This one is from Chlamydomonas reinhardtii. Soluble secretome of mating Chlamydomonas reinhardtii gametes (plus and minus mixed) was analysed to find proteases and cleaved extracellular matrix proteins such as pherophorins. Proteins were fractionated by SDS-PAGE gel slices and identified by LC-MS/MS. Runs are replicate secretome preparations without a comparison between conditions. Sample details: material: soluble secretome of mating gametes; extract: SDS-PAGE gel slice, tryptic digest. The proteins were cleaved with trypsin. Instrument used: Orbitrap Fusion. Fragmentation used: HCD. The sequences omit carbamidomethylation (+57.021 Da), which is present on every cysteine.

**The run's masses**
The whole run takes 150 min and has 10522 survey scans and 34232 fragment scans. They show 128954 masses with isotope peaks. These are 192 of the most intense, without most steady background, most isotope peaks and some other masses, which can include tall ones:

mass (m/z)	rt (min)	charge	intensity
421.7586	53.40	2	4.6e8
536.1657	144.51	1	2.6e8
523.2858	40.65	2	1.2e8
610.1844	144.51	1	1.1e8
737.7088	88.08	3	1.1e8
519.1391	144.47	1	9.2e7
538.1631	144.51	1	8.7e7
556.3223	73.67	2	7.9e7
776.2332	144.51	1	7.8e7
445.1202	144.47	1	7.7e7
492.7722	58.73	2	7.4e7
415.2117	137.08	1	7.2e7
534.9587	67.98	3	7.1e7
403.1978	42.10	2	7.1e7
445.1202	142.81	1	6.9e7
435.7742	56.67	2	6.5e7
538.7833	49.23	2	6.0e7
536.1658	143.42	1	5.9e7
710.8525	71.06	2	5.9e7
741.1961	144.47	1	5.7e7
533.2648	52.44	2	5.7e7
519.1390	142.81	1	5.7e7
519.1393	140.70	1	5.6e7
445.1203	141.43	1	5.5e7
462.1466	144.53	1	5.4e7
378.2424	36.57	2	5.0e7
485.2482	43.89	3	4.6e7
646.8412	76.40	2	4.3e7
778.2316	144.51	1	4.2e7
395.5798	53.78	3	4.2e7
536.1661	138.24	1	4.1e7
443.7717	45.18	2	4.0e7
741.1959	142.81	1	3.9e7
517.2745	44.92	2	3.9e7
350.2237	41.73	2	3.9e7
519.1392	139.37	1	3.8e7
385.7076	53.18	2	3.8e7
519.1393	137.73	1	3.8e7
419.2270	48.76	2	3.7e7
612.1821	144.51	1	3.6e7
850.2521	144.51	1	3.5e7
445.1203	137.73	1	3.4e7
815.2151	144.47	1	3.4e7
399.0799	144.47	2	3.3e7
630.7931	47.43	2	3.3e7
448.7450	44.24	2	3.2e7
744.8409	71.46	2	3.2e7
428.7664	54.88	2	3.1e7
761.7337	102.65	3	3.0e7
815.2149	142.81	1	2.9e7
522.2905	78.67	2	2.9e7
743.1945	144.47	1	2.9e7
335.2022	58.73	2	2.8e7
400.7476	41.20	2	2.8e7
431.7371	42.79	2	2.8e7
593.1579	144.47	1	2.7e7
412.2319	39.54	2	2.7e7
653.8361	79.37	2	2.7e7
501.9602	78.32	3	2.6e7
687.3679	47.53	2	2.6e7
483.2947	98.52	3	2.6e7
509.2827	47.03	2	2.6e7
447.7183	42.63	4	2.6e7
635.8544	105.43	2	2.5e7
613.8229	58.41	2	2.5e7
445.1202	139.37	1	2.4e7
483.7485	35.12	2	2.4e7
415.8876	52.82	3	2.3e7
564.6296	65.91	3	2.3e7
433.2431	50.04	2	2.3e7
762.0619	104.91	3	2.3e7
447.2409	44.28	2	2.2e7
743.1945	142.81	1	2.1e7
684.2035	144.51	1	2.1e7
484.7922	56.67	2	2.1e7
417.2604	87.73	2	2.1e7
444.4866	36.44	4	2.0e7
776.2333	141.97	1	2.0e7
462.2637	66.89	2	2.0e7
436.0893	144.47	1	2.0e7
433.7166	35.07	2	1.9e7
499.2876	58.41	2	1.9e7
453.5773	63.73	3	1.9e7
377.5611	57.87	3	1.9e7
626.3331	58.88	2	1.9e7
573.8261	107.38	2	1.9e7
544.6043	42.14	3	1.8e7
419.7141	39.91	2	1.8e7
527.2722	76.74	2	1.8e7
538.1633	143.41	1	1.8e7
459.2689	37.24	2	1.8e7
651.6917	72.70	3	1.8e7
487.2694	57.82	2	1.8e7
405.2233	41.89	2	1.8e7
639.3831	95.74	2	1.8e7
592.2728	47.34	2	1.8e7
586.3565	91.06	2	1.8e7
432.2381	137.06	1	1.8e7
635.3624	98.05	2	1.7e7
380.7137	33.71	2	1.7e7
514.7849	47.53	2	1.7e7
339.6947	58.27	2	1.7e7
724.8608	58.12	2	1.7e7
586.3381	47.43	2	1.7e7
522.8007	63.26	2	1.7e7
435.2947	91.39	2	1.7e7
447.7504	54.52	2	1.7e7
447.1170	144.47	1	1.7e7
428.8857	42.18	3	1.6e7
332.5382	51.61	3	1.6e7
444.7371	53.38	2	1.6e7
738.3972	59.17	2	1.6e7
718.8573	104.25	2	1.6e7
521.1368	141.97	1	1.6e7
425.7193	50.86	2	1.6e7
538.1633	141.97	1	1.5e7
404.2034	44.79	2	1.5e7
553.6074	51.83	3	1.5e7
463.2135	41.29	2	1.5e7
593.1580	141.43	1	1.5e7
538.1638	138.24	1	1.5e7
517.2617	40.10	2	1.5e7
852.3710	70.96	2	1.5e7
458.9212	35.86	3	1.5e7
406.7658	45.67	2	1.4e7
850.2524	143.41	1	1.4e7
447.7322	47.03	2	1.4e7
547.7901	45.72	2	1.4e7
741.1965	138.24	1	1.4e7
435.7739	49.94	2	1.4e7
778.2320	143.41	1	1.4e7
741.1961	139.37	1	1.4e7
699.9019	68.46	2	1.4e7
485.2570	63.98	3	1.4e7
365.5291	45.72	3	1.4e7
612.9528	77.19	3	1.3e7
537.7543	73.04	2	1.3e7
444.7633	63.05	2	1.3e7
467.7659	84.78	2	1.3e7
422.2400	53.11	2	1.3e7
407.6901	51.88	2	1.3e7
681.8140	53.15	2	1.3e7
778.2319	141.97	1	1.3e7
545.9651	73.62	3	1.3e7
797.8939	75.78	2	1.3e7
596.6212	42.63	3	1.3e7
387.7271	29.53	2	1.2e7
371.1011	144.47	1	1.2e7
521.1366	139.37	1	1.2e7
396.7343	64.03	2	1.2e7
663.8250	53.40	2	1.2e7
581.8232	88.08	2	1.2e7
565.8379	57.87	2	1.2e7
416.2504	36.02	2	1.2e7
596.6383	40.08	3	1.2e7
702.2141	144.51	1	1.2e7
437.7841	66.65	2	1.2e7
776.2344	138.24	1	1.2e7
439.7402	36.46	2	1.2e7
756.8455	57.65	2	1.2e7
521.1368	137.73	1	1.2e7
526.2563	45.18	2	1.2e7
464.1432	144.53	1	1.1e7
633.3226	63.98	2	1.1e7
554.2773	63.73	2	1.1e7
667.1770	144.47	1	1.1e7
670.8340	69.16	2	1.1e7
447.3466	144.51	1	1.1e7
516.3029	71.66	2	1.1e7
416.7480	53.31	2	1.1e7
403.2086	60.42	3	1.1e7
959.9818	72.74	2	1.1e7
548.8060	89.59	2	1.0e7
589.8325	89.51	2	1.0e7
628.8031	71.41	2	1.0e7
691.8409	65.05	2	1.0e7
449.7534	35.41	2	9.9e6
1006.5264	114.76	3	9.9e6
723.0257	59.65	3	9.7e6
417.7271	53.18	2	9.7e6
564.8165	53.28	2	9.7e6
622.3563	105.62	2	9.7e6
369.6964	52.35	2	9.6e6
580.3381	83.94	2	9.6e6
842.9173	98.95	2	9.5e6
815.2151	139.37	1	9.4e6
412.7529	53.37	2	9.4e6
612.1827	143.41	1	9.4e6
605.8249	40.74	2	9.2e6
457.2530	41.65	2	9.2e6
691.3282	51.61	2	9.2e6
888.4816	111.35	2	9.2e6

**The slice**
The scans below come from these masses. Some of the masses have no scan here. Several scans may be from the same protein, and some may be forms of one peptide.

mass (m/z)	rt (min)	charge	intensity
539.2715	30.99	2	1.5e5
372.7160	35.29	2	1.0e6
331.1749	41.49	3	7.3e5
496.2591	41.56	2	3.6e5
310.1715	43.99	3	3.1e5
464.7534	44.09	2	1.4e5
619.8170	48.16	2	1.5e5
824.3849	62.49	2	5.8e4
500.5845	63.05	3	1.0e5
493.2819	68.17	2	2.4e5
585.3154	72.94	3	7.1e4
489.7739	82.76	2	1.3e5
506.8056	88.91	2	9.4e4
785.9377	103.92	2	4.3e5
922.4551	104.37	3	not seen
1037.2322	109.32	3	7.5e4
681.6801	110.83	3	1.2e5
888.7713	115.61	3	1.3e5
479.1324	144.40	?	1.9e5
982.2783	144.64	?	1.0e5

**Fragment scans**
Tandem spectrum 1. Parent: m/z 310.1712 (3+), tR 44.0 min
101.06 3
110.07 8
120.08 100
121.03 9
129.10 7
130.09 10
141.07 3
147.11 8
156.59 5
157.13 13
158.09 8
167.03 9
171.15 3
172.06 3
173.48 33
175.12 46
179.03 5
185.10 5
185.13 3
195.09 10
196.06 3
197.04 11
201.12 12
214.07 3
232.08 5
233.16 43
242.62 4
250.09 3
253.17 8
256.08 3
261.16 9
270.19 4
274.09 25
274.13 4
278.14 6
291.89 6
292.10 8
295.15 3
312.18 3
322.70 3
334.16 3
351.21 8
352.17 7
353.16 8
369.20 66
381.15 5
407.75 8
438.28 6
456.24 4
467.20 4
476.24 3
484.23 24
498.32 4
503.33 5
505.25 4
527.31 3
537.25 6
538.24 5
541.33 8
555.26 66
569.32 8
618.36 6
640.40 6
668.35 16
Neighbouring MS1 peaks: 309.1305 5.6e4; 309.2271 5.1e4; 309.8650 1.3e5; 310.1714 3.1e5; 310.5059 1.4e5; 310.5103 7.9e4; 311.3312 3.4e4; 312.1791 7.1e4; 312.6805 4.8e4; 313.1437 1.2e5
Possible sequences: {"IFLADGHR": 0.99}
Interpreted peaks:
101.06 3 ?
110.07 8 immonium H
120.08 100 immonium F
121.03 9 ?
129.10 7 ?
130.09 10 ?
141.07 3 ?
147.11 8 ?
156.59 5 y2^2
157.13 13 int LA-CO
158.09 8 y1-NH3
167.03 9 ?
171.15 3 ?
172.06 3 ?
173.48 33 ?
175.12 46 y1
179.03 5 ?
185.10 5 y3^2
185.13 3 int LA
195.09 10 int GH
196.06 3 ?
197.04 11 ?
201.12 12 ?
214.07 3 ?
232.08 5 ?
233.16 43 a2
242.62 4 y4^2
250.09 3 ?
253.17 8 ?
256.08 3 ?
261.16 9 b2
270.19 4 ?
274.09 25 ?
274.13 4 ?
278.14 6 y5^2
291.89 6 ?
292.10 8 ?
295.15 3 y2-NH3
312.18 3 y2
322.70 3 ?
334.16 3 ?
351.21 8 ?
352.17 7 y3-NH3
353.16 8 ?
369.20 66 y3
381.15 5 int ADGH
407.75 8 ?
438.28 6 ?
456.24 4 ?
467.20 4 y4-NH3
476.24 3 ?
484.23 24 y4
498.32 4 ?
503.33 5 ?
505.25 4 ?
527.31 3 ?
537.25 6 y5-H2O
538.24 5 y5-NH3
541.33 8 ?
555.26 66 y5
569.32 8 ?
618.36 6 ?
640.40 6 ?
668.35 16 y6

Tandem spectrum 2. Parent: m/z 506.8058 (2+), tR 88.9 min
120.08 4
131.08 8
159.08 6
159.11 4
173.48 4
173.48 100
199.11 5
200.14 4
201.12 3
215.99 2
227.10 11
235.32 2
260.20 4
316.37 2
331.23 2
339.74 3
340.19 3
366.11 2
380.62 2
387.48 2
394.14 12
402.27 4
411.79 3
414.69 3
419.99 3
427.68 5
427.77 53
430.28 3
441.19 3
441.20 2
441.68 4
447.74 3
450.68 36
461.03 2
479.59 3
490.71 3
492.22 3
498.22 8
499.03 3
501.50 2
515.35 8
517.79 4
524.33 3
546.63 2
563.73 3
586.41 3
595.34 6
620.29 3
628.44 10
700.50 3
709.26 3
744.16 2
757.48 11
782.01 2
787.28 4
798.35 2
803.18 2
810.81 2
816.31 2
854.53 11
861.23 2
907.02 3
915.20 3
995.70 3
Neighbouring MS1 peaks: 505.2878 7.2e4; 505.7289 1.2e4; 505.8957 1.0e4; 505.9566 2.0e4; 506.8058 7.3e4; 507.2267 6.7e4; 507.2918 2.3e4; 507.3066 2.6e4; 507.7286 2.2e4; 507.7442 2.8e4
Possible sequences: {"SAPEILAALK": 0.99}
Interpreted peaks:
120.08 4 ?
131.08 8 a2
159.08 6 b2
159.11 4 ?
173.48 4 ?
173.48 100 ?
199.11 5 ?
200.14 4 ?
201.12 3 ?
215.99 2 ?
227.10 11 ?
235.32 2 ?
260.20 4 y2
316.37 2 ?
331.23 2 y3
339.74 3 ?
340.19 3 int PEI
366.11 2 ?
380.62 2 ?
387.48 2 ?
394.14 12 ?
402.27 4 y4
411.79 3 ?
414.69 3 ?
419.99 3 ?
427.68 5 ?
427.77 53 y8^2
430.28 3 ?
441.19 3 ?
441.20 2 ?
441.68 4 ?
447.74 3 ?
450.68 36 ?
461.03 2 ?
479.59 3 ?
490.71 3 ?
492.22 3 ?
498.22 8 ?
499.03 3 ?
501.50 2 ?
515.35 8 y5
517.79 4 ?
524.33 3 ?
546.63 2 ?
563.73 3 ?
586.41 3 ?
595.34 6 int PEILAA
620.29 3 ?
628.44 10 y6
700.50 3 ?
709.26 3 ?
744.16 2 ?
757.48 11 y7
782.01 2 ?
787.28 4 ?
798.35 2 ?
803.18 2 ?
810.81 2 ?
816.31 2 ?
854.53 11 y8
861.23 2 ?
907.02 3 ?
915.20 3 ?
995.70 3 ?

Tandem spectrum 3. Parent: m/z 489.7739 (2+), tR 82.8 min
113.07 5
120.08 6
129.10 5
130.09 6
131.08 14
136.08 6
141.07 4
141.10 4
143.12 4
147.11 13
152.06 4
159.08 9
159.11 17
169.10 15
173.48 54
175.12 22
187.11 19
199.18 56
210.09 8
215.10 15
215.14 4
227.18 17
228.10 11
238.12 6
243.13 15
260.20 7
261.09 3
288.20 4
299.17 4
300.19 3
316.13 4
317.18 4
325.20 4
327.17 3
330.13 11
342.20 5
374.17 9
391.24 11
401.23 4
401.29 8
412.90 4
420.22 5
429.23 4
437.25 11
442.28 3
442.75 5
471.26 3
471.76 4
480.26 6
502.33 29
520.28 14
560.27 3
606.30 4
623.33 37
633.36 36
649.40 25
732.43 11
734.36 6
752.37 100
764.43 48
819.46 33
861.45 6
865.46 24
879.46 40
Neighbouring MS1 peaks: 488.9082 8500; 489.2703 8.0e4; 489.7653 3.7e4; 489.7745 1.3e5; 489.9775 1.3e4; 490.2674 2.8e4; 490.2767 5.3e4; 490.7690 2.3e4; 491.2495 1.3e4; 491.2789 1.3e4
Possible sequences: {"IIEWYVR": 0.95}
Interpreted peaks:
113.07 5 ?
120.08 6 ?
129.10 5 ?
130.09 6 ?
131.08 14 ?
136.08 6 immonium Y
141.07 4 ?
141.10 4 ?
143.12 4 ?
147.11 13 ?
152.06 4 ?
159.08 9 ?
159.11 17 ?
169.10 15 ?
173.48 54 ?
175.12 22 y1
187.11 19 ?
199.18 56 a2
210.09 8 ?
215.10 15 ?
215.14 4 ?
227.18 17 b2
228.10 11 ?
238.12 6 ?
243.13 15 ?
260.20 7 ?
261.09 3 ?
288.20 4 ?
299.17 4 ?
300.19 3 ?
316.13 4 ?
317.18 4 ?
325.20 4 ?
327.17 3 ?
330.13 11 ?
342.20 5 ?
374.17 9 ?
391.24 11 ?
401.23 4 ?
401.29 8 ?
412.90 4 ?
420.22 5 y3-NH3
429.23 4 ?
437.25 11 y3
442.28 3 ?
442.75 5 ?
471.26 3 ?
471.76 4 ?
480.26 6 ?
502.33 29 ?
520.28 14 ?
560.27 3 ?
606.30 4 y4-NH3
623.33 37 y4
633.36 36 ?
649.40 25 ?
732.43 11 ?
734.36 6 y5-H2O
752.37 100 y5
764.43 48 ?
819.46 33 ?
861.45 6 ?
865.46 24 y6
879.46 40 ?
Likely co-fragmented peptide: GTSVLEMIK [z=2] - 147.11 (y1), 159.08 (b2), 260.20 (y2), 391.24 (y3), 520.28 (y4), 633.36 (y5), 732.43 (y6), 819.46 (y7)

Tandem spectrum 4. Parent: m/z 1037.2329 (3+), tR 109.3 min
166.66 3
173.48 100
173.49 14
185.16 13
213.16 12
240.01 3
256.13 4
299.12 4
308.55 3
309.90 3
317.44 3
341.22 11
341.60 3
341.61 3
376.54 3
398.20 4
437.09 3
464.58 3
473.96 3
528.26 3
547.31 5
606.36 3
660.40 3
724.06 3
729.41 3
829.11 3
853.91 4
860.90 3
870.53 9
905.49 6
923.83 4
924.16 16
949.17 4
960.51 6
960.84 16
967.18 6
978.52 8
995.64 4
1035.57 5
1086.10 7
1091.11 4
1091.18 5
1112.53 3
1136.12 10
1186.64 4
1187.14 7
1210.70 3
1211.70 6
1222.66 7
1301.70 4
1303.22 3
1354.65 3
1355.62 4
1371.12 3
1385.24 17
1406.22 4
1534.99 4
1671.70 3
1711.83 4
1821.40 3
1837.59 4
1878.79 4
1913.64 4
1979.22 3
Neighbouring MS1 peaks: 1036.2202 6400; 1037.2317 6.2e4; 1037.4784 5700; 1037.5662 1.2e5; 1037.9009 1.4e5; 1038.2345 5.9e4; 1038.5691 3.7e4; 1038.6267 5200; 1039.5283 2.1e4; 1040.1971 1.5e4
Possible sequences: {"LVQPASAATTTLFGNVEQAPKDPILGITEK": 0.90}
Interpreted peaks:
166.66 3 ?
173.48 100 ?
173.49 14 ?
185.16 13 a2
213.16 12 b2
240.01 3 ?
256.13 4 int PAS
299.12 4 ?
308.55 3 ?
309.90 3 ?
317.44 3 ?
341.22 11 b3
341.60 3 ?
341.61 3 ?
376.54 3 ?
398.20 4 int PASAA
437.09 3 ?
464.58 3 ?
473.96 3 ?
528.26 3 ?
547.31 5 y5
606.36 3 ?
660.40 3 y6
724.06 3 ?
729.41 3 ?
829.11 3 ?
853.91 4 ?
860.90 3 ?
870.53 9 y8
905.49 6 ?
923.83 4 y27^3
924.16 16 ?
949.17 4 ?
960.51 6 ?
960.84 16 ?
967.18 6 ?
978.52 8 y18^2
995.64 4 ?
1035.57 5 ?
1086.10 7 ?
1091.11 4 ?
1091.18 5 ?
1112.53 3 ?
1136.12 10 y21^2
1186.64 4 y22^2
1187.14 7 y22^2+i
1210.70 3 y11
1211.70 6 ?
1222.66 7 ?
1301.70 4 b13
1303.22 3 ?
1354.65 3 ?
1355.62 4 ?
1371.12 3 ?
1385.24 17 y27^2
1406.22 4 ?
1534.99 4 ?
1671.70 3 ?
1711.83 4 ?
1821.40 3 ?
1837.59 4 ?
1878.79 4 ?
1913.64 4 ?
1979.22 3 ?

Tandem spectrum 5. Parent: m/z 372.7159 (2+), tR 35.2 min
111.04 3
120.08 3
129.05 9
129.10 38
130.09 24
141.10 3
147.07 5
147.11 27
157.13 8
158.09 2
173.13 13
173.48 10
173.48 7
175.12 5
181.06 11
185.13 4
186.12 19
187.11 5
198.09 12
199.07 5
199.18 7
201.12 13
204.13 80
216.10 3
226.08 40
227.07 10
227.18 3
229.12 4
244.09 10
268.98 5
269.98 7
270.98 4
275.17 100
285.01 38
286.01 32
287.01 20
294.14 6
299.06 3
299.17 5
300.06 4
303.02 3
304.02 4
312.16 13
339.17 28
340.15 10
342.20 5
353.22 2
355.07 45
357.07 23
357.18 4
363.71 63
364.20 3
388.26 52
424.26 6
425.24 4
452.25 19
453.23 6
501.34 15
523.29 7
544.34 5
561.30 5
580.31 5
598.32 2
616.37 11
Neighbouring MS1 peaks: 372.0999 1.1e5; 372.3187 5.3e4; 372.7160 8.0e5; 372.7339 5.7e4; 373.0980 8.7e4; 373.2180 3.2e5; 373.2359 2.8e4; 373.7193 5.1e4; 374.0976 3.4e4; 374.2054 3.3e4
Possible sequences: {"QDILAGK": 0.99}
Interpreted peaks:
111.04 3 ?
120.08 3 ?
129.05 9 ?
129.10 38 y1-H2O
130.09 24 y1-NH3
141.10 3 ?
147.07 5 ?
147.11 27 y1
157.13 8 int LA-CO
158.09 2 ?
173.13 13 ?
173.48 10 ?
173.48 7 ?
175.12 5 ?
181.06 11 ?
185.13 4 int LA
186.12 19 y2-H2O
187.11 5 y2-NH3
198.09 12 ?
199.07 5 ?
199.18 7 int IL-CO
201.12 13 int DI-CO
204.13 80 y2
216.10 3 a2
226.08 40 b2-H2O
227.07 10 b2-NH3
227.18 3 int IL
229.12 4 int DI
244.09 10 b2
268.98 5 ?
269.98 7 ?
270.98 4 ?
275.17 100 y3
285.01 38 ?
286.01 32 ?
287.01 20 ?
294.14 6 ?
299.06 3 ?
299.17 5 ?
300.06 4 ?
303.02 3 ?
304.02 4 ?
312.16 13 ?
339.17 28 b3-H2O
340.15 10 b3-NH3
342.20 5 int DIL
353.22 2 ?
355.07 45 ?
357.07 23 ?
357.18 4 b3
363.71 63 prec-H2O^2
364.20 3 prec-NH3^2
388.26 52 y4
424.26 6 ?
425.24 4 ?
452.25 19 b4-H2O
453.23 6 b4-NH3
501.34 15 y5
523.29 7 b5-H2O
544.34 5 ?
561.30 5 ?
580.31 5 b6-H2O
598.32 2 b6
616.37 11 y6

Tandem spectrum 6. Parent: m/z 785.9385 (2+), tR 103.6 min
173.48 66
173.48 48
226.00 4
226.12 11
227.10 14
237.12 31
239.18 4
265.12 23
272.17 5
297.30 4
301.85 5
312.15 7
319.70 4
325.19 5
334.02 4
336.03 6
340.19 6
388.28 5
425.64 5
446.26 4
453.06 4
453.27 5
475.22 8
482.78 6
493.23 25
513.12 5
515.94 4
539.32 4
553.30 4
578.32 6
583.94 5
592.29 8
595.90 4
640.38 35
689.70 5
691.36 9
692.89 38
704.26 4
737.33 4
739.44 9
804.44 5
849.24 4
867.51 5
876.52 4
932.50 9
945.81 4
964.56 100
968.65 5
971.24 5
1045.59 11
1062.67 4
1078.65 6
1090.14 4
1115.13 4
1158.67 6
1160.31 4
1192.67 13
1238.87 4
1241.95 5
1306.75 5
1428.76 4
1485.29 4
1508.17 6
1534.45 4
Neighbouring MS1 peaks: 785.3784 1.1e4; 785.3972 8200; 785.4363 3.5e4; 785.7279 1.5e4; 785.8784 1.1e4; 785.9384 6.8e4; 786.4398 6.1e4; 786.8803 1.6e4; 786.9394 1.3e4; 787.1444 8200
Possible sequences: {"VSPELLQLVTQTDK": 0.90}
Interpreted peaks:
173.48 66 ?
173.48 48 ?
226.00 4 ?
226.12 11 ?
227.10 14 ?
237.12 31 ?
239.18 4 ?
265.12 23 ?
272.17 5 ?
297.30 4 ?
301.85 5 ?
312.15 7 ?
319.70 4 ?
325.19 5 ?
334.02 4 ?
336.03 6 ?
340.19 6 ?
388.28 5 ?
425.64 5 ?
446.26 4 ?
453.06 4 ?
453.27 5 ?
475.22 8 ?
482.78 6 ?
493.23 25 ?
513.12 5 ?
515.94 4 ?
539.32 4 ?
553.30 4 ?
578.32 6 ?
583.94 5 ?
592.29 8 y5
595.90 4 ?
640.38 35 ?
689.70 5 ?
691.36 9 y6
692.89 38 y12^2
704.26 4 ?
737.33 4 ?
739.44 9 ?
804.44 5 y7
849.24 4 ?
867.51 5 ?
876.52 4 ?
932.50 9 y8
945.81 4 ?
964.56 100 ?
968.65 5 ?
971.24 5 ?
1045.59 11 y9
1062.67 4 ?
1078.65 6 ?
1090.14 4 ?
1115.13 4 ?
1158.67 6 y10
1160.31 4 ?
1192.67 13 ?
1238.87 4 ?
1241.95 5 ?
1306.75 5 ?
1428.76 4 ?
1485.29 4 ?
1508.17 6 ?
1534.45 4 ?
Likely co-fragmented peptide: TYIDLPQVPALSPR [z=2] - 265.12 (b2), 272.17 (y2), 493.23 (b4), 640.38 (y6), 739.44 (y7), 867.51 (y8), 964.56 (y9), 1192.67 (y11)

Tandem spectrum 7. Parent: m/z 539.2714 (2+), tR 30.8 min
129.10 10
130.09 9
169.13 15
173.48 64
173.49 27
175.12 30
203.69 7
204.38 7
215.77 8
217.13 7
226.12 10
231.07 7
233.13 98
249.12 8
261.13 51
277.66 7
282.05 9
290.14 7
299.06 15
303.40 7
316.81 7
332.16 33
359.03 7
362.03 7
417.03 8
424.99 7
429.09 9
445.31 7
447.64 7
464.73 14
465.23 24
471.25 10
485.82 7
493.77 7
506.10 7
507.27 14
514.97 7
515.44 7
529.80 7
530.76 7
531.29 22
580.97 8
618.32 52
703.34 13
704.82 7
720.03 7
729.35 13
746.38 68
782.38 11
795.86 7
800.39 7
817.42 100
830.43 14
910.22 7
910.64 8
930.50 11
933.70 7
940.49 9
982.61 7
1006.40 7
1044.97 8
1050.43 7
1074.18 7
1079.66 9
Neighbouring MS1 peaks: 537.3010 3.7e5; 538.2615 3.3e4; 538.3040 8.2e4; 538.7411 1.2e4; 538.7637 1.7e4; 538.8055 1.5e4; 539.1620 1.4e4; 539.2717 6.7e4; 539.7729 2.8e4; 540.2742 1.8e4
Possible sequences: {"M[+15.9949]LAQSGAIDR": 0.99}
Interpreted peaks:
129.10 10 ?
130.09 9 ?
169.13 15 ?
173.48 64 ?
173.49 27 ?
175.12 30 y1
203.69 7 ?
204.38 7 ?
215.77 8 ?
217.13 7 ?
226.12 10 ?
231.07 7 ?
233.13 98 a2
249.12 8 ?
261.13 51 b2
277.66 7 ?
282.05 9 ?
290.14 7 y2
299.06 15 ?
303.40 7 ?
316.81 7 ?
332.16 33 b3
359.03 7 ?
362.03 7 ?
417.03 8 ?
424.99 7 ?
429.09 9 ?
445.31 7 ?
447.64 7 ?
464.73 14 ?
465.23 24 ?
471.25 10 ?
485.82 7 ?
493.77 7 ?
506.10 7 ?
507.27 14 prec-CH4SO^2
514.97 7 ?
515.44 7 ?
529.80 7 ?
530.76 7 prec-NH3^2
531.29 22 y5
580.97 8 ?
618.32 52 y6
703.34 13 ?
704.82 7 ?
720.03 7 ?
729.35 13 y7-NH3
746.38 68 y7
782.38 11 ?
795.86 7 ?
800.39 7 y8-NH3
817.42 100 y8
830.43 14 ?
910.22 7 ?
910.64 8 ?
930.50 11 y9
933.70 7 ?
940.49 9 ?
982.61 7 ?
1006.40 7 ?
1044.97 8 ?
1050.43 7 ?
1074.18 7 ?
1079.66 9 ?

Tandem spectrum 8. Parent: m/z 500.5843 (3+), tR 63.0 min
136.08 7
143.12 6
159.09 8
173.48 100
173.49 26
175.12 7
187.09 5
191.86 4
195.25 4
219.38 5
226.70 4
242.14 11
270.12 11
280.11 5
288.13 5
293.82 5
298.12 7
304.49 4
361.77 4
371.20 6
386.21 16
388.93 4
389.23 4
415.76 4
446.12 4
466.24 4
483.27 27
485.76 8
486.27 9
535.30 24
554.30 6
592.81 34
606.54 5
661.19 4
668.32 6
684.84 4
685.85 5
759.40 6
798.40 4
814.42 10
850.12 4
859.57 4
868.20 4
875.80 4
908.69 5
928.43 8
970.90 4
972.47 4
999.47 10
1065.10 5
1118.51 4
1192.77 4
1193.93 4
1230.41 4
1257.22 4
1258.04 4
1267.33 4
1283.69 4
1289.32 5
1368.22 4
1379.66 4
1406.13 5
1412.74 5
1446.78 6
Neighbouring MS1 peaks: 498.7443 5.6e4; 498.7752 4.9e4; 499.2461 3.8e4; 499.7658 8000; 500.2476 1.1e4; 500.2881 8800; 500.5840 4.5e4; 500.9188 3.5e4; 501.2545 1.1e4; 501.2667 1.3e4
Possible sequences: {"EWDVRPYAPPNR": 0.99}
Interpreted peaks:
136.08 7 immonium Y
143.12 6 ?
159.09 8 immonium W
173.48 100 ?
173.49 26 ?
175.12 7 y1
187.09 5 ?
191.86 4 ?
195.25 4 ?
219.38 5 ?
226.70 4 ?
242.14 11 y4^2
270.12 11 ?
280.11 5 ?
288.13 5 a2
293.82 5 ?
298.12 7 b2-H2O
304.49 4 ?
361.77 4 ?
371.20 6 int DVR
386.21 16 y3
388.93 4 ?
389.23 4 ?
415.76 4 ?
446.12 4 ?
466.24 4 y4-NH3
483.27 27 y4
485.76 8 y8^2
486.27 9 y8^2+i
535.30 24 y9^2
554.30 6 y5
592.81 34 y10^2
606.54 5 ?
661.19 4 ?
668.32 6 b5-H2O
684.84 4 ?
685.85 5 y11^2
759.40 6 ?
798.40 4 ?
814.42 10 y7
850.12 4 ?
859.57 4 ?
868.20 4 ?
875.80 4 ?
908.69 5 ?
928.43 8 b7-H2O
970.90 4 ?
972.47 4 ?
999.47 10 b8-H2O
1065.10 5 ?
1118.51 4 ?
1192.77 4 ?
1193.93 4 ?
1230.41 4 ?
1257.22 4 ?
1258.04 4 ?
1267.33 4 ?
1283.69 4 ?
1289.32 5 ?
1368.22 4 ?
1379.66 4 ?
1406.13 5 ?
1412.74 5 ?
1446.78 6 ?

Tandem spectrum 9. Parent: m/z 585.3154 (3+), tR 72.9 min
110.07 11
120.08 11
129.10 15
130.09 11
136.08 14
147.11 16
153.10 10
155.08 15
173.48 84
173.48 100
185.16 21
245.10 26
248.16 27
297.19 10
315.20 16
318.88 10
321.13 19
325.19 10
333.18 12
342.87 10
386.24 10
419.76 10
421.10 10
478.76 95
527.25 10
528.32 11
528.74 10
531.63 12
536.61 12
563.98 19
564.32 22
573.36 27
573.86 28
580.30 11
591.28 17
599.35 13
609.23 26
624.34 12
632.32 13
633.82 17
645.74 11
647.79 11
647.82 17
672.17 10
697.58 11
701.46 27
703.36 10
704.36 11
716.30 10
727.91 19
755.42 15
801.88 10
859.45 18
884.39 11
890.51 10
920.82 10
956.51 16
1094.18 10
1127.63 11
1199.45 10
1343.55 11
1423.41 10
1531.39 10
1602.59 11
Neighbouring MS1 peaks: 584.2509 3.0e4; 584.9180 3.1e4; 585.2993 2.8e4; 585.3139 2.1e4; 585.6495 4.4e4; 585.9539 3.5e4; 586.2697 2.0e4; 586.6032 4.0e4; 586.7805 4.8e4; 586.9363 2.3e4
Possible sequences: {"PM[+15.9949]YSNPPLHGALLVTK": 0.95}
Interpreted peaks:
110.07 11 immonium H
120.08 11 ?
129.10 15 y1-H2O
130.09 11 y1-NH3
136.08 14 immonium Y
147.11 16 y1
153.10 10 ?
155.08 15 ?
173.48 84 ?
173.48 100 ?
185.16 21 ?
245.10 26 b2
248.16 27 y2
297.19 10 ?
315.20 16 ?
318.88 10 ?
321.13 19 ?
325.19 10 ?
333.18 12 ?
342.87 10 ?
386.24 10 ?
419.76 10 y8^2
421.10 10 ?
478.76 95 ?
527.25 10 b9^2
528.32 11 ?
528.74 10 ?
531.63 12 ?
536.61 12 ?
563.98 19 prec-CH4SO^3
564.32 22 prec-CH4SO^3+i
573.36 27 y11^2
573.86 28 y11^2+i
580.30 11 ?
591.28 17 b11^2
599.35 13 ?
609.23 26 b5
624.34 12 ?
632.32 13 ?
633.82 17 ?
645.74 11 ?
647.79 11 ?
647.82 17 b12^2
672.17 10 ?
697.58 11 ?
701.46 27 y7
703.36 10 ?
704.36 11 b13^2
716.30 10 ?
727.91 19 ?
755.42 15 y14^2
801.88 10 ?
859.45 18 ?
884.39 11 ?
890.51 10 ?
920.82 10 ?
956.51 16 ?
1094.18 10 ?
1127.63 11 ?
1199.45 10 ?
1343.55 11 ?
1423.41 10 ?
1531.39 10 ?
1602.59 11 ?

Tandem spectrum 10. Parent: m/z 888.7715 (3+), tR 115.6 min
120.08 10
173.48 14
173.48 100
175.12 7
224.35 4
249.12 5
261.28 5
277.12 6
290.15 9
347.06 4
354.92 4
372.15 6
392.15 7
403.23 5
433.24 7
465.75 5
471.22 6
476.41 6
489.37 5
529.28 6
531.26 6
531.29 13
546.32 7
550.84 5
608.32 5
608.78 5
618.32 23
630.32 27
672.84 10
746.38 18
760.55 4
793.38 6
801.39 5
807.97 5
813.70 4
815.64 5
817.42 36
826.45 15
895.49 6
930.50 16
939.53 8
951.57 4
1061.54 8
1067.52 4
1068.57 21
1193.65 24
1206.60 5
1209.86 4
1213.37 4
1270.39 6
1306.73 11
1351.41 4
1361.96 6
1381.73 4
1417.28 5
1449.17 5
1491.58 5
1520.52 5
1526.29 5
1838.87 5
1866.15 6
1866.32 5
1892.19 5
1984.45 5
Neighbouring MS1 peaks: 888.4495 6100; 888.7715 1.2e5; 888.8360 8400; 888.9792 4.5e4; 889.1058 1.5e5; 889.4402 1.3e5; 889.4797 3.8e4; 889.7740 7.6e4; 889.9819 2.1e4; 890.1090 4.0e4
Compared with scan 7, this peptide measures about 1586.76 Da heavier. Shared peaks include that scan's y1, y2, y5, y6, y7, y8 and y9.
Possible sequences: {"TPFGQVPVLEFEDGSMLAQSGAIDR": 0.99}
Interpreted peaks:
120.08 10 immonium F
173.48 14 ?
173.48 100 ?
175.12 7 y1
224.35 4 ?
249.12 5 ?
261.28 5 ?
277.12 6 ?
290.15 9 y2
347.06 4 ?
354.92 4 ?
372.15 6 ?
392.15 7 int FED
403.23 5 y3
433.24 7 ?
465.75 5 y9^2
471.22 6 ?
476.41 6 ?
489.37 5 ?
529.28 6 int PFGQV
531.26 6 b5
531.29 13 y5
546.32 7 ?
550.84 5 ?
608.32 5 ?
608.78 5 ?
618.32 23 y6
630.32 27 b6
672.84 10 ?
746.38 18 y7
760.55 4 ?
793.38 6 ?
801.39 5 ?
807.97 5 ?
813.70 4 ?
815.64 5 ?
817.42 36 y8
826.45 15 b8
895.49 6 ?
930.50 16 y9
939.53 8 b9
951.57 4 ?
1061.54 8 y10
1067.52 4 ?
1068.57 21 b10
1193.65 24 ?
1206.60 5 ?
1209.86 4 ?
1213.37 4 ?
1270.39 6 ?
1306.73 11 ?
1351.41 4 ?
1361.96 6 ?
1381.73 4 ?
1417.28 5 ?
1449.17 5 ?
1491.58 5 ?
1520.52 5 ?
1526.29 5 ?
1838.87 5 y17
1866.15 6 ?
1866.32 5 ?
1892.19 5 ?
1984.45 5 ?
Likely co-fragmented peptide: NEAGVLGQITTFLGTQK [z=2] - 372.15 (b4), 433.24 (y4), 471.22 (b5), 546.32 (y5), 895.49 (y8), 1193.65 (y11), 1306.73 (y12)

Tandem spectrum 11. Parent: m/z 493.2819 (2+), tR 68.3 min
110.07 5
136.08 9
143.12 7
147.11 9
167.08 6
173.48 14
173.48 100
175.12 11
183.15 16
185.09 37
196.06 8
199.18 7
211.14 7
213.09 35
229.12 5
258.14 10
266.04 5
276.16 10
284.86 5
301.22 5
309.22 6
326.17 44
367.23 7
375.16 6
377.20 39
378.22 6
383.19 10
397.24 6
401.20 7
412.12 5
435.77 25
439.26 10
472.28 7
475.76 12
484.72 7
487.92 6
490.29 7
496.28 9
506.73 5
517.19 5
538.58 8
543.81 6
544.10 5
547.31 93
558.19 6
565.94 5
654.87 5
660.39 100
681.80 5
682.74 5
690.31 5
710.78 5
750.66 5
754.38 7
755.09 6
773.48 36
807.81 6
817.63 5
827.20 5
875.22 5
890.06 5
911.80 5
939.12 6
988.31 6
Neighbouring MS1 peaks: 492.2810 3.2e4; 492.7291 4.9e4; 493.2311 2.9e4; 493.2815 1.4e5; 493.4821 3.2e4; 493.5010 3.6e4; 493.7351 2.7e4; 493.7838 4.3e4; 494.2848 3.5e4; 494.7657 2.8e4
Possible sequences: {"DPILGITEK": 0.99}
Interpreted peaks:
110.07 5 ?
136.08 9 ?
143.12 7 ?
147.11 9 y1
167.08 6 ?
173.48 14 ?
173.48 100 ?
175.12 11 ?
183.15 16 int PI-CO
185.09 37 a2
196.06 8 ?
199.18 7 ?
211.14 7 int PI
213.09 35 b2
229.12 5 ?
258.14 10 y2-H2O
266.04 5 ?
276.16 10 y2
284.86 5 ?
301.22 5 ?
309.22 6 ?
326.17 44 b3
367.23 7 ?
375.16 6 ?
377.20 39 y3
378.22 6 ?
383.19 10 ?
397.24 6 ?
401.20 7 int GITE
412.12 5 ?
435.77 25 y8^2
439.26 10 b4
472.28 7 y4-H2O
475.76 12 ?
484.72 7 ?
487.92 6 ?
490.29 7 y4
496.28 9 b5
506.73 5 ?
517.19 5 ?
538.58 8 ?
543.81 6 ?
544.10 5 ?
547.31 93 y5
558.19 6 ?
565.94 5 ?
654.87 5 ?
660.39 100 y6
681.80 5 ?
682.74 5 ?
690.31 5 ?
710.78 5 ?
750.66 5 ?
754.38 7 ?
755.09 6 ?
773.48 36 y7
807.81 6 ?
817.63 5 ?
827.20 5 ?
875.22 5 ?
890.06 5 ?
911.80 5 ?
939.12 6 ?
988.31 6 ?

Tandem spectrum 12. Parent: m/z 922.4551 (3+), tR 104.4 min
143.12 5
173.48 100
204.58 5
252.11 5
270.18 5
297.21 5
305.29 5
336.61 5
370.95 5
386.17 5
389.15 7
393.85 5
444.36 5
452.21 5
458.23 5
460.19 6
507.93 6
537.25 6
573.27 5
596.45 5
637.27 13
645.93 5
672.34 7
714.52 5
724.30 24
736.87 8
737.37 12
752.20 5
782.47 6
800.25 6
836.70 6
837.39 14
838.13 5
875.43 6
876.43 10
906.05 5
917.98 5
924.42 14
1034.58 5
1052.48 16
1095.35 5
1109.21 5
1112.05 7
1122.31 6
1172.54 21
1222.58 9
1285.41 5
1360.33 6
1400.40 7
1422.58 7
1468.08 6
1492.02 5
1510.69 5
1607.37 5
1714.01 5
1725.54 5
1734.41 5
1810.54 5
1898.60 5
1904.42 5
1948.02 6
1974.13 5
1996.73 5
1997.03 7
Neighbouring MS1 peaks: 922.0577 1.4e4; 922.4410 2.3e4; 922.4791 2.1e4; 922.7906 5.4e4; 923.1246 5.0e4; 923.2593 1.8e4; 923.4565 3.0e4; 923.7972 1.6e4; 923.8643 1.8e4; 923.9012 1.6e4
Possible sequences: {"LAYGDNAAVLAEGQVAAVQSLSGTGSCR": 0.90}
Interpreted peaks:
143.12 5 ?
173.48 100 ?
204.58 5 ?
252.11 5 ?
270.18 5 ?
297.21 5 ?
305.29 5 ?
336.61 5 ?
370.95 5 ?
386.17 5 int AEGQ
389.15 7 ?
393.85 5 ?
444.36 5 ?
452.21 5 ?
458.23 5 ?
460.19 6 ?
507.93 6 ?
537.25 6 ?
573.27 5 ?
596.45 5 ?
637.27 13 y6
645.93 5 ?
672.34 7 ?
714.52 5 ?
724.30 24 y7
736.87 8 ?
737.37 12 ?
752.20 5 ?
782.47 6 ?
800.25 6 ?
836.70 6 ?
837.39 14 y8
838.13 5 ?
875.43 6 b9
876.43 10 ?
906.05 5 ?
917.98 5 ?
924.42 14 y9
1034.58 5 ?
1052.48 16 y10
1095.35 5 ?
1109.21 5 ?
1112.05 7 ?
1122.31 6 ?
1172.54 21 ?
1222.58 9 y12
1285.41 5 ?
1360.33 6 ?
1400.40 7 ?
1422.58 7 ?
1468.08 6 ?
1492.02 5 ?
1510.69 5 ?
1607.37 5 ?
1714.01 5 ?
1725.54 5 ?
1734.41 5 ?
1810.54 5 ?
1898.60 5 ?
1904.42 5 ?
1948.02 6 ?
1974.13 5 ?
1996.73 5 ?
1997.03 7 ?

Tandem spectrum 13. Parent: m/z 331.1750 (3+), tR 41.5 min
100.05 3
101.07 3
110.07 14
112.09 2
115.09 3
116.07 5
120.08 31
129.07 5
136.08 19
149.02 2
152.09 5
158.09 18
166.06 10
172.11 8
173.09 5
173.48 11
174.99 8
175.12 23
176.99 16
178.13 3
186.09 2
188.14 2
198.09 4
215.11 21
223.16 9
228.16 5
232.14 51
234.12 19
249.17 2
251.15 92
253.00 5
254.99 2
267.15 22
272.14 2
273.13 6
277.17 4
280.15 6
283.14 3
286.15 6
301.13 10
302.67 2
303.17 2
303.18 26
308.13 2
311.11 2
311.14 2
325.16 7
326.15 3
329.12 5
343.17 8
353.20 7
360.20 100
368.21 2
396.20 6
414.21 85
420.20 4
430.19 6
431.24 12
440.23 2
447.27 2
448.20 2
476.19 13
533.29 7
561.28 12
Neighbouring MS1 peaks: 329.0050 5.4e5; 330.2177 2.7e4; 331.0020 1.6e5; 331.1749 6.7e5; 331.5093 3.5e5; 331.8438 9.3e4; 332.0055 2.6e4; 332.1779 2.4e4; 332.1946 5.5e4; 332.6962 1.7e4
Possible sequences: {"LHYFAGAGR": 0.99}
Interpreted peaks:
100.05 3 ?
101.07 3 int AG-CO
110.07 14 immonium H
112.09 2 immonium R-NH3
115.09 3 ?
116.07 5 ?
120.08 31 immonium F
129.07 5 int AG
136.08 19 immonium Y
149.02 2 ?
152.09 5 y3^2
158.09 18 y1-NH3
166.06 10 ?
172.11 8 ?
173.09 5 ?
173.48 11 ?
174.99 8 ?
175.12 23 y1
176.99 16 ?
178.13 3 ?
186.09 2 int GAG
188.14 2 ?
198.09 4 ?
215.11 21 y2-NH3
223.16 9 a2
228.16 5 ?
232.14 51 y2
234.12 19 ?
249.17 2 ?
251.15 92 b2
253.00 5 ?
254.99 2 ?
267.15 22 ?
272.14 2 ?
273.13 6 int HY-CO
277.17 4 ?
280.15 6 ?
283.14 3 int YF-CO
286.15 6 y3-NH3
301.13 10 int HY
302.67 2 ?
303.17 2 ?
303.18 26 y3
308.13 2 ?
311.11 2 ?
311.14 2 int YF
325.16 7 ?
326.15 3 ?
329.12 5 ?
343.17 8 y4-NH3
353.20 7 ?
360.20 100 y4
368.21 2 ?
396.20 6 b3-H2O
414.21 85 b3
420.20 4 ?
430.19 6 ?
431.24 12 y5
440.23 2 ?
447.27 2 ?
448.20 2 int HYF
476.19 13 ?
533.29 7 a4
561.28 12 b4

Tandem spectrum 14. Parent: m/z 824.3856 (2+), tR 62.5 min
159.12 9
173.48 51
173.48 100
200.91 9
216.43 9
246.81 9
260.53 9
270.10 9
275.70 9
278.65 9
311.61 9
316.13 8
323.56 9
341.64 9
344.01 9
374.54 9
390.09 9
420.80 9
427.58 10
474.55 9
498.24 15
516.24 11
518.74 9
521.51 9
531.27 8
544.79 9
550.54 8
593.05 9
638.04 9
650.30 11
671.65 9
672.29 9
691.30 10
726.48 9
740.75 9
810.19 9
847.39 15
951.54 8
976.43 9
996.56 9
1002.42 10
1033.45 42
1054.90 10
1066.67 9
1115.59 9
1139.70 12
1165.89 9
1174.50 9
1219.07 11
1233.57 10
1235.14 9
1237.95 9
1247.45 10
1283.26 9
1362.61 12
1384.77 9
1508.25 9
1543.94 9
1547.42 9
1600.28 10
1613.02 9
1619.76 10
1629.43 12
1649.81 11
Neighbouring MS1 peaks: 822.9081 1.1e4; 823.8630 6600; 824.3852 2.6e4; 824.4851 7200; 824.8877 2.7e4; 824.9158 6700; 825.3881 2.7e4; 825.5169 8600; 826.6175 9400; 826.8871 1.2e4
Possible sequences: {"VWETVGEGVTNEDGR": 0.99}
Interpreted peaks:
159.12 9 ?
173.48 51 ?
173.48 100 ?
200.91 9 ?
216.43 9 ?
246.81 9 ?
260.53 9 ?
270.10 9 ?
275.70 9 ?
278.65 9 ?
311.61 9 ?
316.13 8 ?
323.56 9 ?
341.64 9 ?
344.01 9 ?
374.54 9 ?
390.09 9 ?
420.80 9 ?
427.58 10 ?
474.55 9 ?
498.24 15 b4-H2O
516.24 11 b4
518.74 9 ?
521.51 9 ?
531.27 8 ?
544.79 9 ?
550.54 8 ?
593.05 9 ?
638.04 9 ?
650.30 11 ?
671.65 9 ?
672.29 9 ?
691.30 10 y6
726.48 9 ?
740.75 9 ?
810.19 9 ?
847.39 15 y8
951.54 8 ?
976.43 9 y9
996.56 9 ?
1002.42 10 ?
1033.45 42 y10
1054.90 10 ?
1066.67 9 ?
1115.59 9 ?
1139.70 12 ?
1165.89 9 ?
1174.50 9 ?
1219.07 11 ?
1233.57 10 y12
1235.14 9 ?
1237.95 9 ?
1247.45 10 ?
1283.26 9 ?
1362.61 12 y13
1384.77 9 ?
1508.25 9 ?
1543.94 9 ?
1547.42 9 ?
1600.28 10 ?
1613.02 9 ?
1619.76 10 ?
1629.43 12 ?
1649.81 11 ?

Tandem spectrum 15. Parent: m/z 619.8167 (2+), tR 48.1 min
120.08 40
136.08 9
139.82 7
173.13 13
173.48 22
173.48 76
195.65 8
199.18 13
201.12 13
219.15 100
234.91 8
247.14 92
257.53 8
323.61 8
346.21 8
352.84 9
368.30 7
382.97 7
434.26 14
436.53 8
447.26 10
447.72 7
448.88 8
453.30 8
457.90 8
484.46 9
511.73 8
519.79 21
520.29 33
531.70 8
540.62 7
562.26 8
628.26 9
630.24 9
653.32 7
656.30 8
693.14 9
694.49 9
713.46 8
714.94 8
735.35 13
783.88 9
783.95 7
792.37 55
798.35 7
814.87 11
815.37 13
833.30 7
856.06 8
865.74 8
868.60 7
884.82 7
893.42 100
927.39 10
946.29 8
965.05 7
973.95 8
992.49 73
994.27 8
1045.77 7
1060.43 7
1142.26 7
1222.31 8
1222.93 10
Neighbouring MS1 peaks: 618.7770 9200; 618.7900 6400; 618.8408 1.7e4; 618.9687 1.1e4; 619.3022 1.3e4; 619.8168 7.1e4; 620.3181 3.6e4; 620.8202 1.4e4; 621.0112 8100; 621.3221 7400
Possible sequences: {"VFVTGADDSTVK": 0.90}
Interpreted peaks:
120.08 40 immonium F
136.08 9 ?
139.82 7 ?
173.13 13 int VT-CO
173.48 22 ?
173.48 76 ?
195.65 8 ?
199.18 13 ?
201.12 13 int VT
219.15 100 a2
234.91 8 ?
247.14 92 b2
257.53 8 ?
323.61 8 ?
346.21 8 b3
352.84 9 ?
368.30 7 ?
382.97 7 ?
434.26 14 y4
436.53 8 ?
447.26 10 b4
447.72 7 ?
448.88 8 ?
453.30 8 ?
457.90 8 ?
484.46 9 ?
511.73 8 ?
519.79 21 ?
520.29 33 ?
531.70 8 ?
540.62 7 ?
562.26 8 ?
628.26 9 ?
630.24 9 ?
653.32 7 ?
656.30 8 ?
693.14 9 ?
694.49 9 ?
713.46 8 ?
714.94 8 ?
735.35 13 y7
783.88 9 ?
783.95 7 ?
792.37 55 y8
798.35 7 ?
814.87 11 ?
815.37 13 ?
833.30 7 ?
856.06 8 ?
865.74 8 ?
868.60 7 ?
884.82 7 ?
893.42 100 y9
927.39 10 ?
946.29 8 ?
965.05 7 ?
973.95 8 ?
992.49 73 y10
994.27 8 ?
1045.77 7 ?
1060.43 7 ?
1142.26 7 ?
1222.31 8 ?
1222.93 10 ?

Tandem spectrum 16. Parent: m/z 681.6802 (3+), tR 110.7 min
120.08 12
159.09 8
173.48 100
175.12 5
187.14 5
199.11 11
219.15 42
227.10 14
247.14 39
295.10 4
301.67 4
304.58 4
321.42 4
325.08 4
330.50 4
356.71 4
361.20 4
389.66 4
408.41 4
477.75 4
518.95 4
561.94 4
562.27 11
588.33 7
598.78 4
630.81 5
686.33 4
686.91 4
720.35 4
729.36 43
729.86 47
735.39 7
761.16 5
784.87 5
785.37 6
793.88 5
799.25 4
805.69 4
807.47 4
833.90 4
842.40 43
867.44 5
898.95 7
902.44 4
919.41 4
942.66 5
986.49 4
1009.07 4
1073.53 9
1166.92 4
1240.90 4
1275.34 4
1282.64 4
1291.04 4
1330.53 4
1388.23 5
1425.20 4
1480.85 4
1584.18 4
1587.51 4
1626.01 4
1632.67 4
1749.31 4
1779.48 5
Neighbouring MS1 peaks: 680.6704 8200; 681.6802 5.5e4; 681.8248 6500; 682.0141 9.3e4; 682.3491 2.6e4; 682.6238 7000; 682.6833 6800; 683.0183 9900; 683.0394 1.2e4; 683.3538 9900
Possible sequences: {"VFIPEPTWSNHFNIWR": 0.99}
Interpreted peaks:
120.08 12 immonium F
159.09 8 immonium W
173.48 100 ?
175.12 5 y1
187.14 5 ?
199.11 11 int PT
219.15 42 a2
227.10 14 int PE
247.14 39 b2
295.10 4 ?
301.67 4 ?
304.58 4 ?
321.42 4 ?
325.08 4 ?
330.50 4 ?
356.71 4 ?
361.20 4 y2
389.66 4 ?
408.41 4 ?
477.75 4 ?
518.95 4 ?
561.94 4 y13^3
562.27 11 ?
588.33 7 y4
598.78 4 ?
630.81 5 ?
686.33 4 ?
686.91 4 ?
720.35 4 y11-H2O^2
729.36 43 y11^2
729.86 47 y11^2+i
735.39 7 y5
761.16 5 ?
784.87 5 y12-H2O^2
785.37 6 b13^2
793.88 5 y12^2
799.25 4 ?
805.69 4 ?
807.47 4 ?
833.90 4 y13-NH3^2
842.40 43 y13^2
867.44 5 ?
898.95 7 y14^2
902.44 4 ?
919.41 4 ?
942.66 5 ?
986.49 4 y7
1009.07 4 ?
1073.53 9 y8
1166.92 4 ?
1240.90 4 ?
1275.34 4 ?
1282.64 4 ?
1291.04 4 ?
1330.53 4 ?
1388.23 5 ?
1425.20 4 ?
1480.85 4 ?
1584.18 4 ?
1587.51 4 ?
1626.01 4 ?
1632.67 4 ?
1749.31 4 ?
1779.48 5 ?

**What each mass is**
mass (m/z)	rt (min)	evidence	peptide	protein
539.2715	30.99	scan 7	M[+15.9949]LAQSGAIDR	Uncharacterized protein (A8JBB4)
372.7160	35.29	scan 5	QDILAGK	Uncharacterized protein (A8JBB4)
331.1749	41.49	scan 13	LHYFAGAGR	Uncharacterized protein (A8JBB4)
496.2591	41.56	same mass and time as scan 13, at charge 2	LHYFAGAGR	Uncharacterized protein (A8JBB4)
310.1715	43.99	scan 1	IFLADGHR	Aspartate aminotransferase (A0A2K3DMH6)
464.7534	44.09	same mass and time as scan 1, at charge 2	IFLADGHR	Aspartate aminotransferase (A0A2K3DMH6)
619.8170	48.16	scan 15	VFVTGADDSTVK	Uncharacterized protein (A0A2K3DMA3)
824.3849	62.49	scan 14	VWETVGEGVTNEDGR	Uncharacterized protein (A8JC88)
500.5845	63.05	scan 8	EWDVRPYAPPNR	Uncharacterized protein (A0A2K3DMA3)
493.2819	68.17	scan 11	DPILGITEK	Aspartate aminotransferase (A0A2K3DMH6)
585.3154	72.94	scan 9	PM[+15.9949]YSNPPLHGALLVTK	Aspartate aminotransferase (A0A2K3DMH6)
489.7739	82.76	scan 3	IIEWYVR	Glutathione S-transferase (A0A2K3CWI2)
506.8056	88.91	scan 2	SAPEILAALK	Uncharacterized protein (A8JC88)
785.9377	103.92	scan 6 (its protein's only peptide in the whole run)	VSPELLQLVTQTDK	Uncharacterized protein (A0A2K3DI23) (rests on one peptide)
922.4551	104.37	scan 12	LAYGDNAAVLAEGQVAAVQSLSGTGSCR	Aspartate aminotransferase (A0A2K3DMH6)
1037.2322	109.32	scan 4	LVQPASAATTTLFGNVEQAPKDPILGITEK	Aspartate aminotransferase (A0A2K3DMH6)
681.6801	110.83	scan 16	VFIPEPTWSNHFNIWR	Aspartate aminotransferase (A0A2K3DMH6)
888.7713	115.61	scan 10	TPFGQVPVLEFEDGSMLAQSGAIDR	Uncharacterized protein (A8JBB4)
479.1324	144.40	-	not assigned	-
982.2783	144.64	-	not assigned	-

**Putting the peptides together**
- Scans 1, 4, 9, 11, 12 and 16: 6 peptides of Aspartate aminotransferase (CHLRE_06g257950v5, A0A2K3DMH6). These scans cover residues 27-56, 117-144, 159-174, 267-274 and 318-333 of its 437 residues.
- Scans 2 and 14: 2 peptides of Uncharacterized protein (CHLRE_17g735950v5, A8JC88). These scans cover residues 121-130 and 223-237 of its 315 residues.
- Scans 5, 7, 10 and 13: 4 peptides of Uncharacterized protein (CHLRE_16g682725v5, A8JBB4). These scans cover residues 5-13, 45-69 and 118-124 of its 217 residues.
- Scans 8 and 15: 2 peptides of Uncharacterized protein (CHLRE_06g255400v5, A0A2K3DMA3). These scans cover residues 165-176 and 265-276 of its 362 residues.